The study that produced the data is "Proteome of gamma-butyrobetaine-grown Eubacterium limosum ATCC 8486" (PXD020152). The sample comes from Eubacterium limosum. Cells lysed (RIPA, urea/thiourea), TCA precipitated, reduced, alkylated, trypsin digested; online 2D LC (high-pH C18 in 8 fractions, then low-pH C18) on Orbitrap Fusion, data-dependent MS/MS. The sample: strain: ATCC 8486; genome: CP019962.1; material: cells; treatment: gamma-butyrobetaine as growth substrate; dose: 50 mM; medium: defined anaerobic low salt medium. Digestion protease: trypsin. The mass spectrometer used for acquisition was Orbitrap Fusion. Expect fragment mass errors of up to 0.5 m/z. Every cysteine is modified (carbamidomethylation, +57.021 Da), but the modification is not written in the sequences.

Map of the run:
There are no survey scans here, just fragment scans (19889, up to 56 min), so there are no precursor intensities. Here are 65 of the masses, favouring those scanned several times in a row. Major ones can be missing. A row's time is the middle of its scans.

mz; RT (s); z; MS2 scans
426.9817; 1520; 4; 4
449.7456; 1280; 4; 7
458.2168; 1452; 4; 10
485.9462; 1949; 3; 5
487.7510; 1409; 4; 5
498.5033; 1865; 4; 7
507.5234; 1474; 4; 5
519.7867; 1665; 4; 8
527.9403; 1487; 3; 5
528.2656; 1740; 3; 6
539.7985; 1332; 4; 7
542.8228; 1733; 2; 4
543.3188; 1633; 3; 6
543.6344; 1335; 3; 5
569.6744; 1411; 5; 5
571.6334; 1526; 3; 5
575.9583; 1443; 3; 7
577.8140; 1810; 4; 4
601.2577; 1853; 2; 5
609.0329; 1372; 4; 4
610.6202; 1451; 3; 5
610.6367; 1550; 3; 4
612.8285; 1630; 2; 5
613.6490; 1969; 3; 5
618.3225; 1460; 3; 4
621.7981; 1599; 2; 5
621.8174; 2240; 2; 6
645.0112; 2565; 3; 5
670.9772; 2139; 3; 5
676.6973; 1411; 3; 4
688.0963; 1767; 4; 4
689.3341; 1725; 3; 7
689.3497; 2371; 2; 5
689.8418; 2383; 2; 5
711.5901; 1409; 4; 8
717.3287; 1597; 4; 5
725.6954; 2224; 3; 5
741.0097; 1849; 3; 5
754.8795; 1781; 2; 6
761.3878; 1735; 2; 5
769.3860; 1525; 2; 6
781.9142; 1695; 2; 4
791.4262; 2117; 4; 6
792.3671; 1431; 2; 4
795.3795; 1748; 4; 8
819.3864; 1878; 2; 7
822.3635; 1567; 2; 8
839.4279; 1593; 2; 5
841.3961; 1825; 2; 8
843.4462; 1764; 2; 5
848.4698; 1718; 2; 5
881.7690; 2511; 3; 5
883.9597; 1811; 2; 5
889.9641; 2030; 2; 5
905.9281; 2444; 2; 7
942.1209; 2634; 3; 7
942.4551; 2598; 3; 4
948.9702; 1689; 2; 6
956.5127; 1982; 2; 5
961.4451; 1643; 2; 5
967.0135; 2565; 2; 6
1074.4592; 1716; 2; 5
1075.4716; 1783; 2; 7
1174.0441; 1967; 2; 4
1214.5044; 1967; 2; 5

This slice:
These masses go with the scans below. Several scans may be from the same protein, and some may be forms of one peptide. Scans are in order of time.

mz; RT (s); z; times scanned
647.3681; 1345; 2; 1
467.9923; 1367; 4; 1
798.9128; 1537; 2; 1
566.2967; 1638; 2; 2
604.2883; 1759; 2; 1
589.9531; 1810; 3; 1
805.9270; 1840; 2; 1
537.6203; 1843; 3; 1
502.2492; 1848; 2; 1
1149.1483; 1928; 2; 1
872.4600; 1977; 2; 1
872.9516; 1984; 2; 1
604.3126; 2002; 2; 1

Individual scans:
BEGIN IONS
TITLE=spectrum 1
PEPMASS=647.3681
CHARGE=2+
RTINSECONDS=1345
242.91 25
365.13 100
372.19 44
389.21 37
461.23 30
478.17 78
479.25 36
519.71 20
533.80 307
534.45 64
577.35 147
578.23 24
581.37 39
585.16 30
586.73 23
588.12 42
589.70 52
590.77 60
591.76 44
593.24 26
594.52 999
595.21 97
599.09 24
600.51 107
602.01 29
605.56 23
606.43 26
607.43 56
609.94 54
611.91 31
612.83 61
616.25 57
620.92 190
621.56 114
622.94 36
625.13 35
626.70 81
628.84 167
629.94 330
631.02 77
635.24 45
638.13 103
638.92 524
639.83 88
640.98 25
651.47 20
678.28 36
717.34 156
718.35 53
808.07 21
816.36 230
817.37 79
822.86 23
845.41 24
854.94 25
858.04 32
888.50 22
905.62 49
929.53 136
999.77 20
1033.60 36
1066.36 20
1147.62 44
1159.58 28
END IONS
Call: LNHLVTNIQNK
Match confidence: very high, 99%
Protein: FAD/NAD(P)-binding oxidoreductase (B2M23_13990, A0AAC9QVW7)
Annotated peaks:
m/z 365.13: b3
m/z 372.19: y3-17
m/z 389.21: y3
m/z 461.23: b4-17
m/z 478.17: b4
m/z 533.80: y9^2+
m/z 577.35: b5
m/z 578.23: b5 isotope
m/z 590.77: y10^2+
m/z 616.25: y5
m/z 638.13: precursor-18^2+
m/z 678.28: b6
m/z 717.34: y6
m/z 718.35: y6 isotope
m/z 816.36: y7
m/z 817.37: y7 isotope
m/z 888.50: b8-17
m/z 929.53: y8
m/z 1033.60: b9
m/z 1147.62: b10

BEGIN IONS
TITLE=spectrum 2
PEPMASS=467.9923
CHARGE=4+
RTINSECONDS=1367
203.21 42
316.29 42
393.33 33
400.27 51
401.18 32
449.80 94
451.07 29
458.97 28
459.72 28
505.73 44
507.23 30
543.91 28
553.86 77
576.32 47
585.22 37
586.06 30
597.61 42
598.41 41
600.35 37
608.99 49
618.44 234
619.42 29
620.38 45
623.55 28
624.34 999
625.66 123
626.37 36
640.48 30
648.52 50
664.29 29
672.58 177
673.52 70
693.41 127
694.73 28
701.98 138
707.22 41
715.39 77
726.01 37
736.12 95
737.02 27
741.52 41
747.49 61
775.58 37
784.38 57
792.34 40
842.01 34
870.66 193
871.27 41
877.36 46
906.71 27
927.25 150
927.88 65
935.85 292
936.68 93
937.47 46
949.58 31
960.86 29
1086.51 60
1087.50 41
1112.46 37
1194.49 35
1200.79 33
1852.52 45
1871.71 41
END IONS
Call: unassigned

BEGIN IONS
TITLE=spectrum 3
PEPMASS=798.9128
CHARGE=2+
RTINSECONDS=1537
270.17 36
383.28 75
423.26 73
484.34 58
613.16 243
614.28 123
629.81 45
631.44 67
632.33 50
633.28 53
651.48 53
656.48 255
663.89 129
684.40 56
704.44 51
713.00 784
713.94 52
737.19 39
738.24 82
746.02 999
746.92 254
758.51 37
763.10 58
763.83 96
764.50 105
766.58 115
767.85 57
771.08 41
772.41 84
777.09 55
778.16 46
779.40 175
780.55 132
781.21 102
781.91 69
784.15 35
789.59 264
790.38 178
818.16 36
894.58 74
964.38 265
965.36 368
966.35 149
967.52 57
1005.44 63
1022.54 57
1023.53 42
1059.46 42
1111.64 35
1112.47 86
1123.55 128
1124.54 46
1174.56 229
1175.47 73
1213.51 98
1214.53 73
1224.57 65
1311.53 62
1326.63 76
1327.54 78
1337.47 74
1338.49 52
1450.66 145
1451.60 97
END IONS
Call: GDISTTQDKLDYIK
Match confidence: very high, 99%
Protein: FAD/NAD(P)-binding oxidoreductase (B2M23_13990, A0AAC9QVW7)
Annotated peaks:
m/z 423.26: y3
m/z 613.16: y10^2+
m/z 633.28: y5-18
m/z 651.48: y5
m/z 656.48: y11^2+
m/z 713.00: y12^2+
m/z 779.40: y6
m/z 818.16: b8
m/z 894.58: y7
m/z 1005.44: y8-17
m/z 1022.54: y8
m/z 1023.53: y8 isotope
m/z 1059.46: b10
m/z 1123.55: y9
m/z 1124.54: y9 isotope
m/z 1174.56: b11
m/z 1175.47: b11 isotope
m/z 1224.57: y10
m/z 1311.53: y11
m/z 1337.47: b12
m/z 1338.49: b12 isotope
m/z 1450.66: b13
m/z 1451.60: b13 isotope

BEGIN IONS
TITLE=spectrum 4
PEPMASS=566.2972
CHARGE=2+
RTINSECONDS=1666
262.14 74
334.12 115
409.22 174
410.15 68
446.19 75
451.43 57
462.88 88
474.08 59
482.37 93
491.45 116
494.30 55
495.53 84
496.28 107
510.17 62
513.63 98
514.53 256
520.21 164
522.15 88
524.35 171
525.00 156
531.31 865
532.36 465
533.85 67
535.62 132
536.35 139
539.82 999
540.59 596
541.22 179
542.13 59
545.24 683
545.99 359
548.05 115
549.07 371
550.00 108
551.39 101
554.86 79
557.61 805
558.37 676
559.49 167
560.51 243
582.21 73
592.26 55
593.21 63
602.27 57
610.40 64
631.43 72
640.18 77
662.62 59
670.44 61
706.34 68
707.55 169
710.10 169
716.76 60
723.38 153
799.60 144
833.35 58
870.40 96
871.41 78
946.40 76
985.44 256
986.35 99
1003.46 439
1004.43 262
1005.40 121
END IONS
Call: KGNYFIFDK
Match confidence: very high, 99%
Protein: FAD/NAD(P)-binding oxidoreductase (B2M23_13990, A0AAC9QVW7)
Annotated peaks:
m/z 262.14: y2
m/z 409.22: y3
m/z 410.15: y3 isotope
m/z 446.19: b4-17
m/z 522.15: y4
m/z 557.61: precursor-18^2+
m/z 582.21: a5
m/z 592.26: b5-18
m/z 593.21: b5-17
m/z 610.40: b5
m/z 706.34: b6-17
m/z 723.38: b6
m/z 870.40: b7
m/z 946.40: y7
m/z 985.44: b8
m/z 986.35: b8 isotope
m/z 1003.46: y8
m/z 1004.43: y8 isotope

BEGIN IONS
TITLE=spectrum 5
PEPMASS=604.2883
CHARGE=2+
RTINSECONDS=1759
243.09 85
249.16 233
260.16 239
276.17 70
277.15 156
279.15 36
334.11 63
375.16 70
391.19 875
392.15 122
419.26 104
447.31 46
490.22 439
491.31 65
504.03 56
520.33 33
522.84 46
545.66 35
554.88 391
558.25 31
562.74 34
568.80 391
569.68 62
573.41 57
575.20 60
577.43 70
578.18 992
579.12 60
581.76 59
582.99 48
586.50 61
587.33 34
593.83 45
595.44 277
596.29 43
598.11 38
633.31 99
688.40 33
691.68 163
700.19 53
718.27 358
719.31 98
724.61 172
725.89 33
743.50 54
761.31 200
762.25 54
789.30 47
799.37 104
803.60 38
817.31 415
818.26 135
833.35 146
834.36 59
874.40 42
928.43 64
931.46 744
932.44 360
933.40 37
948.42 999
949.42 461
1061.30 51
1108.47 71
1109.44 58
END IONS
Call: VCDDLDVPFK
Match confidence: very high, 99%
Protein: FAD/NAD(P)-binding oxidoreductase (B2M23_13990, A0AAC9QVW7)
Annotated peaks:
m/z 260.16: b2
m/z 276.17: y2-18
m/z 277.15: y2-17
m/z 375.16: b3
m/z 391.19: y3
m/z 392.15: y3 isotope
m/z 490.22: y4
m/z 491.31: y4 isotope
m/z 554.88: y9^2+
m/z 575.20: a5
m/z 595.44: precursor-18^2+
m/z 700.19: b6-18
m/z 718.27: y6 or b6
m/z 789.30: a7
m/z 799.37: b7-18
m/z 817.31: b7
m/z 818.26: b7 isotope
m/z 833.35: y7
m/z 834.36: y7 isotope
m/z 948.42: y8
m/z 949.42: y8 isotope
m/z 1061.30: b9
m/z 1108.47: y9
m/z 1109.44: y9 isotope

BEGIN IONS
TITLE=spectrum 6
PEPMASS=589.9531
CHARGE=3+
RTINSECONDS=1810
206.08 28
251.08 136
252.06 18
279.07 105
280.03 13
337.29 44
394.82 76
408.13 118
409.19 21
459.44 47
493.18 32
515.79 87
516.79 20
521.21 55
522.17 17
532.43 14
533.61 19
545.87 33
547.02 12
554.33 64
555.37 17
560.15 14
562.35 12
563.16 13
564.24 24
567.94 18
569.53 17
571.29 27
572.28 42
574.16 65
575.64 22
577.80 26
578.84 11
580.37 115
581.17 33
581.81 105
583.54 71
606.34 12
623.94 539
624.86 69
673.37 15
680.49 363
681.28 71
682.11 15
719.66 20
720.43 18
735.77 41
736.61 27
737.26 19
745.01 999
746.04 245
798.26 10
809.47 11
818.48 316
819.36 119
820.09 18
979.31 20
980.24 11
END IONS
Call: no peptide assigned

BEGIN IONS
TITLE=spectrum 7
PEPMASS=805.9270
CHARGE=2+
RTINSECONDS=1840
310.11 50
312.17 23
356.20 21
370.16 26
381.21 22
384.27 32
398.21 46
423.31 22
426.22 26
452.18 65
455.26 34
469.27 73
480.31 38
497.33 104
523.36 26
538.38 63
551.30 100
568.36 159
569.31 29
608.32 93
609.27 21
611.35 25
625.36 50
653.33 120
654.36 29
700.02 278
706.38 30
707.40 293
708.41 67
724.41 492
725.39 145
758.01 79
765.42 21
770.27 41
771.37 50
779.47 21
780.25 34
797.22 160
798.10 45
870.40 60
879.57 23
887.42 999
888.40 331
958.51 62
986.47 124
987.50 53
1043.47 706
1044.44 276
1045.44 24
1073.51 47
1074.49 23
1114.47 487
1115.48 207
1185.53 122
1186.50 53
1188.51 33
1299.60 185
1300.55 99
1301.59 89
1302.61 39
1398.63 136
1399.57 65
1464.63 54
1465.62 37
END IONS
Call: IVVNAAGVYADDIYK
Match confidence: very high, 99%
Protein: FAD/NAD(P)-binding oxidoreductase (B2M23_13990, A0AAC9QVW7)
Annotated peaks:
m/z 310.11: y2
m/z 312.17: b3
m/z 398.21: a4
m/z 423.31: y3
m/z 426.22: b4
m/z 469.27: a5
m/z 480.31: b5-17
m/z 497.33: b5
m/z 538.38: y4
m/z 551.30: b6-17
m/z 568.36: b6
m/z 569.31: b6 isotope
m/z 608.32: b7-17
m/z 609.27: b7-17 isotope
m/z 625.36: b7
m/z 653.33: y5
m/z 654.36: y5 isotope
m/z 700.02: y13^2+
m/z 707.40: b8-17
m/z 708.41: b8-17 isotope
m/z 724.41: b8 or y6
m/z 797.22: precursor-18^2+
m/z 887.42: y7
m/z 888.40: y7 isotope
m/z 958.51: b10
m/z 986.47: y8
m/z 987.50: y8 isotope
m/z 1043.47: y9
m/z 1044.44: y9 isotope
m/z 1073.51: b11
m/z 1074.49: b11 isotope
m/z 1114.47: y10
m/z 1115.48: y10 isotope
m/z 1185.53: y11
m/z 1186.50: y11 isotope
m/z 1188.51: b12
m/z 1299.60: y12
m/z 1300.55: y12 isotope
m/z 1398.63: y13
m/z 1399.57: y13 isotope
m/z 1464.63: b14
m/z 1465.62: b14 isotope

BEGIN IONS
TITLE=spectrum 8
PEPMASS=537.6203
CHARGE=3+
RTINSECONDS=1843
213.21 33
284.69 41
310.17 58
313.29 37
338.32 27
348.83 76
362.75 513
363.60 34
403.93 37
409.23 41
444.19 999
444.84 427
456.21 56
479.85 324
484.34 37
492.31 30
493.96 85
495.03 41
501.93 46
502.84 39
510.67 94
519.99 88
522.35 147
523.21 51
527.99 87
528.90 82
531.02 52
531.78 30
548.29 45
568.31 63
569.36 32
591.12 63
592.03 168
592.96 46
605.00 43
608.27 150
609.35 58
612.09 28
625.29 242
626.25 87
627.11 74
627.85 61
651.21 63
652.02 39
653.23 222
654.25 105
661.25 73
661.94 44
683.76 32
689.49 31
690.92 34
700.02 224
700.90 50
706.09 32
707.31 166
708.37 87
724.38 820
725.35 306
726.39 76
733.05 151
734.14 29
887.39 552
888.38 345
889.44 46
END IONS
Same neutral mass as scan 7, in a different charge state and at about the same time. Recurring here: that scan's b6, b7, y2, y5 and y13^2+.
Call: IVVNAAGVYADDIYK
Match confidence: very high, 99%
Protein: FAD/NAD(P)-binding oxidoreductase (B2M23_13990, A0AAC9QVW7)
Annotated peaks:
m/z 213.21: b2
m/z 310.17: y2
m/z 362.75: b8^2+
m/z 409.23: b4-17
m/z 444.19: y7^2+ or b9^2+
m/z 479.85: b10^2+
m/z 493.96: y8^2+
m/z 522.35: y9^2+
m/z 568.31: b6
m/z 608.27: b7-17
m/z 609.35: b7-17 isotope
m/z 625.29: b7
m/z 626.25: b7 isotope
m/z 653.23: y5
m/z 654.25: y5 isotope
m/z 700.02: y13^2+
m/z 707.31: y6-17 or b8-17
m/z 724.38: y6 or b8
m/z 733.05: b14^2+
m/z 887.39: y7 or b9

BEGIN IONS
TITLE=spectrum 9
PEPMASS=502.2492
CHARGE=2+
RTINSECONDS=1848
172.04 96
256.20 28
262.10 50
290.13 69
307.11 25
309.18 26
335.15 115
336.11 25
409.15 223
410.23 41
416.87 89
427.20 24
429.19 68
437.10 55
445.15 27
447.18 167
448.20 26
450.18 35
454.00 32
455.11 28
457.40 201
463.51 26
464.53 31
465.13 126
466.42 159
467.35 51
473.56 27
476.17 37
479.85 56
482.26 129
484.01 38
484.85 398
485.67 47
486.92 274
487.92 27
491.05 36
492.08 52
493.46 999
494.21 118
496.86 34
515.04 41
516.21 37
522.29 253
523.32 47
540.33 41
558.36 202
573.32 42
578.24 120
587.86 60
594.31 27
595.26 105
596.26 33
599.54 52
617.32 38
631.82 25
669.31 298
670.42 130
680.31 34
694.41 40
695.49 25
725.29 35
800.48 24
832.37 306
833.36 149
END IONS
Against scan 4, this peptide measures about 128.10 Da lighter. The peaks in common include that scan's y2, y3 and y4. Moved by the same mass: that scan's b5 to 482.26 (b4 here), b6 to 595.26 (b5 here).
Call: GNYFIFDK
Match confidence: very high, 99%
Protein: FAD/NAD(P)-binding oxidoreductase (B2M23_13990, A0AAC9QVW7)
Annotated peaks:
m/z 172.04: b2
m/z 262.10: y2
m/z 307.11: a3
m/z 335.15: b3
m/z 409.15: y3
m/z 410.23: y3 isotope
m/z 416.87: y6^2+
m/z 465.13: b4-17
m/z 482.26: b4
m/z 493.46: precursor-18^2+
m/z 522.29: y4
m/z 523.32: y4 isotope
m/z 578.24: b5-17
m/z 595.26: b5
m/z 596.26: b5 isotope
m/z 669.31: y5
m/z 670.42: y5 isotope
m/z 725.29: b6-17
m/z 832.37: y6
m/z 833.36: y6 isotope

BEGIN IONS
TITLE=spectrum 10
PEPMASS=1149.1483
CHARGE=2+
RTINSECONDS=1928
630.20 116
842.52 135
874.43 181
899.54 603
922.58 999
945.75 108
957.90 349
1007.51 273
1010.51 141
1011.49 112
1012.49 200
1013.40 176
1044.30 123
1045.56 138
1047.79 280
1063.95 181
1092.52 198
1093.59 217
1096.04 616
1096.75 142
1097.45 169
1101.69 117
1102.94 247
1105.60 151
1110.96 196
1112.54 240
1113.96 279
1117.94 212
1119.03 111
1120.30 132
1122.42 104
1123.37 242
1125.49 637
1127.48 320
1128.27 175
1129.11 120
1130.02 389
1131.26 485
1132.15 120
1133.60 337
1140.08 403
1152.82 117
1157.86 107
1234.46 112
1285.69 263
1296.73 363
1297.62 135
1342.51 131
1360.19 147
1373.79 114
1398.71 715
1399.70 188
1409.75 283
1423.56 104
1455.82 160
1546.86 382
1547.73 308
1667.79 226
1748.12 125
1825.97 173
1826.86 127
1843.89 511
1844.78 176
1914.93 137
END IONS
Call: GILVAPTVHGNLLIGPDASPVEK
Match confidence: very high, 99%
Protein: FAD/NAD(P)-binding oxidoreductase (B2M23_13990, A0AAC9QVW7)
Annotated peaks:
m/z 630.20: y6
m/z 842.52: y8
m/z 899.54: y9
m/z 922.58: y18^2+
m/z 957.90: y19^2+
m/z 1007.51: y20^2+
m/z 1012.49: y10
m/z 1063.95: y21^2+
m/z 1125.49: y11
m/z 1140.08: precursor-18^2+
m/z 1285.69: b13
m/z 1398.71: b14
m/z 1399.70: b14 isotope
m/z 1409.75: y14
m/z 1455.82: b15
m/z 1546.86: y15
m/z 1547.73: y15 isotope
m/z 1667.79: b17
m/z 1825.97: b19
m/z 1826.86: b19 isotope
m/z 1843.89: y18
m/z 1844.78: y18 isotope
m/z 1914.93: y19

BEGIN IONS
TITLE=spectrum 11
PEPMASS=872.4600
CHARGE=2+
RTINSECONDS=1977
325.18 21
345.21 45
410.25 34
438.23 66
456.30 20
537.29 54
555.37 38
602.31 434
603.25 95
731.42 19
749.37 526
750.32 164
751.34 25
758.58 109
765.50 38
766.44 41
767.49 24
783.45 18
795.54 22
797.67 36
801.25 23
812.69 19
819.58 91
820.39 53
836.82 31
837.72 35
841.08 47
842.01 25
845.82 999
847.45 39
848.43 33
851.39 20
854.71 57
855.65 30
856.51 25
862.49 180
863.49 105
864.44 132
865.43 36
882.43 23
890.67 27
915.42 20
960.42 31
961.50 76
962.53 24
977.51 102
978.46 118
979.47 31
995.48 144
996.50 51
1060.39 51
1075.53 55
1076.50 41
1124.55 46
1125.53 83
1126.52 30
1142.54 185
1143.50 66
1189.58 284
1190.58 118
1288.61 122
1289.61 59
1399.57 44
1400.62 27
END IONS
Call: EVGGLVNNVIFPCPTK
Match confidence: very high, 99%
Protein: FAD/NAD(P)-binding oxidoreductase (B2M23_13990, A0AAC9QVW7)
Annotated peaks:
m/z 325.18: b4-18
m/z 345.21: y3
m/z 438.23: b5-18
m/z 456.30: b5
m/z 537.29: b6-18
m/z 555.37: b6
m/z 602.31: y5
m/z 603.25: y5 isotope
m/z 731.42: y6-18
m/z 749.37: y6
m/z 750.32: y6 isotope
m/z 758.58: y14^2+
m/z 765.50: b8-18
m/z 766.44: b8-17
m/z 767.49: b8-17 isotope
m/z 783.45: b8
m/z 862.49: y7
m/z 864.44: b9-18
m/z 882.43: b9
m/z 961.50: y8
m/z 962.53: y8 isotope
m/z 977.51: b10-18
m/z 978.46: b10-17
m/z 979.47: b10-17 isotope
m/z 995.48: b10
m/z 996.50: b10 isotope
m/z 1075.53: y9
m/z 1076.50: y9 isotope
m/z 1124.55: b11-18
m/z 1125.53: b11-17
m/z 1126.52: b11-17 isotope
m/z 1142.54: b11
m/z 1143.50: b11 isotope
m/z 1189.58: y10
m/z 1190.58: y10 isotope
m/z 1288.61: y11
m/z 1289.61: y11 isotope
m/z 1399.57: b13
m/z 1400.62: b13 isotope

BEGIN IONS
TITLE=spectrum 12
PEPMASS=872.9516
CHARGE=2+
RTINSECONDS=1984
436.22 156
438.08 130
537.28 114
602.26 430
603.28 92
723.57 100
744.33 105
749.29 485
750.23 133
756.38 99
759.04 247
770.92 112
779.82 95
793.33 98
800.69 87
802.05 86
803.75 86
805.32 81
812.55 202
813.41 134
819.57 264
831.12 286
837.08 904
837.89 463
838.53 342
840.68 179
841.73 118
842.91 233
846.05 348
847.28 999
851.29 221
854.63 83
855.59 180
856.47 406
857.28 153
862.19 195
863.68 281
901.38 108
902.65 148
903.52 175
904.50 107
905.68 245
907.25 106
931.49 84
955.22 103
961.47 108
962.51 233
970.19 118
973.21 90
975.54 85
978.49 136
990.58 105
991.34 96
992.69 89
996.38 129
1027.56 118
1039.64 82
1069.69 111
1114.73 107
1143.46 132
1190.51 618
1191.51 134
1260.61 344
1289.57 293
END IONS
Compared with scan 11, the neutral mass is about 0.98 Da heavier. Recurring here: that scan's y5, y6, y8 and y14^2+.
Call: EVGGLVNN(deam)VIFPCPTK
Match confidence: low, 60%
Competing matches: EVGGLVN(deam)NVIFPCPTK [very low, 30%]
Protein: FAD/NAD(P)-binding oxidoreductase (B2M23_13990, A0AAC9QVW7)
Annotated peaks, assuming the first:
m/z 438.08: b5-18
m/z 537.28: b6-18
m/z 602.26: y5
m/z 603.28: y5 isotope
m/z 749.29: y6
m/z 750.23: y6 isotope
m/z 759.04: y14^2+
m/z 961.47: y8
m/z 978.49: b10-18
m/z 996.38: b10
m/z 1143.46: b11
m/z 1190.51: y10
m/z 1191.51: y10 isotope
m/z 1289.57: y11

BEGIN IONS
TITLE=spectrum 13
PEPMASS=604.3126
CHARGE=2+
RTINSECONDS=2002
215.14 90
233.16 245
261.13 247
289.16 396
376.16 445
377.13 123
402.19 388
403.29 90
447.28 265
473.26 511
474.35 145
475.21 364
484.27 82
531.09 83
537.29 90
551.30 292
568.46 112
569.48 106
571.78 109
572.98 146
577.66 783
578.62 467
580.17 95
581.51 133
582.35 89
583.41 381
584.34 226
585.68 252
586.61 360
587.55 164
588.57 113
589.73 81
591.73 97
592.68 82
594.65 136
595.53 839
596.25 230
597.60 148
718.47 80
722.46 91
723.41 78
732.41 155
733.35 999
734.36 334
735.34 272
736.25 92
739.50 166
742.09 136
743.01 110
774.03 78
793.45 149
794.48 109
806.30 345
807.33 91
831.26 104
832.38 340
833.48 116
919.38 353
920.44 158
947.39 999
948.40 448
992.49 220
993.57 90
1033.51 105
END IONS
Call: IFDVMEAINR
Match confidence: very high, 99%
Protein: Molybdopterin oxidoreductase (B2M23_09220, A0AAC9W353)
Annotated peaks:
m/z 233.16: a2
m/z 261.13: b2
m/z 289.16: y2
m/z 376.16: b3
m/z 377.13: b3 isotope
m/z 402.19: y3
m/z 403.29: y3 isotope
m/z 447.28: a4
m/z 473.26: y4
m/z 475.21: b4
m/z 595.53: precursor-18^2+
m/z 733.35: y6
m/z 734.36: y6 isotope
m/z 806.30: b7
m/z 807.33: b7 isotope
m/z 832.38: y7
m/z 833.48: y7 isotope
m/z 919.38: b8
m/z 920.44: b8 isotope
m/z 947.39: y8
m/z 948.40: y8 isotope
m/z 1033.51: b9

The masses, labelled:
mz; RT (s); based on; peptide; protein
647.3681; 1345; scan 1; LNHLVTNIQNK; FAD/NAD(P)-binding oxidoreductase (A0AAC9QVW7)
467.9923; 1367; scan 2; unassigned; -
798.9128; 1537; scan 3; GDISTTQDKLDYIK; FAD/NAD(P)-binding oxidoreductase (A0AAC9QVW7)
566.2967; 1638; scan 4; KGNYFIFDK; FAD/NAD(P)-binding oxidoreductase (A0AAC9QVW7)
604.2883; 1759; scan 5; VCDDLDVPFK; FAD/NAD(P)-binding oxidoreductase (A0AAC9QVW7)
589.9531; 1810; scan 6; unassigned; -
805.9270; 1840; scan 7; IVVNAAGVYADDIYK; FAD/NAD(P)-binding oxidoreductase (A0AAC9QVW7)
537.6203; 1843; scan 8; IVVNAAGVYADDIYK; FAD/NAD(P)-binding oxidoreductase (A0AAC9QVW7)
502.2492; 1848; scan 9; GNYFIFDK; FAD/NAD(P)-binding oxidoreductase (A0AAC9QVW7)
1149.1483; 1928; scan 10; GILVAPTVHGNLLIGPDASPVEK; FAD/NAD(P)-binding oxidoreductase (A0AAC9QVW7)
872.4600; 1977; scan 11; EVGGLVNNVIFPCPTK; FAD/NAD(P)-binding oxidoreductase (A0AAC9QVW7)
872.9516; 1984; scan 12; EVGGLVNN(deam)VIFPCPTK (site uncertain); FAD/NAD(P)-binding oxidoreductase (A0AAC9QVW7)
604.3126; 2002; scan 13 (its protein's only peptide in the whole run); IFDVMEAINR; Molybdopterin oxidoreductase (A0AAC9W353) (rests on one peptide)

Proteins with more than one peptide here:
- Scans 1, 3, 4, 5, 7, 8, 9, 10, 11 and 12: 8 peptides of FAD/NAD(P)-binding oxidoreductase (B2M23_13990, A0AAC9QVW7). These scans cover residues 74-83, 168-178, 195-209, 222-246 and 250-286 of its 495 residues.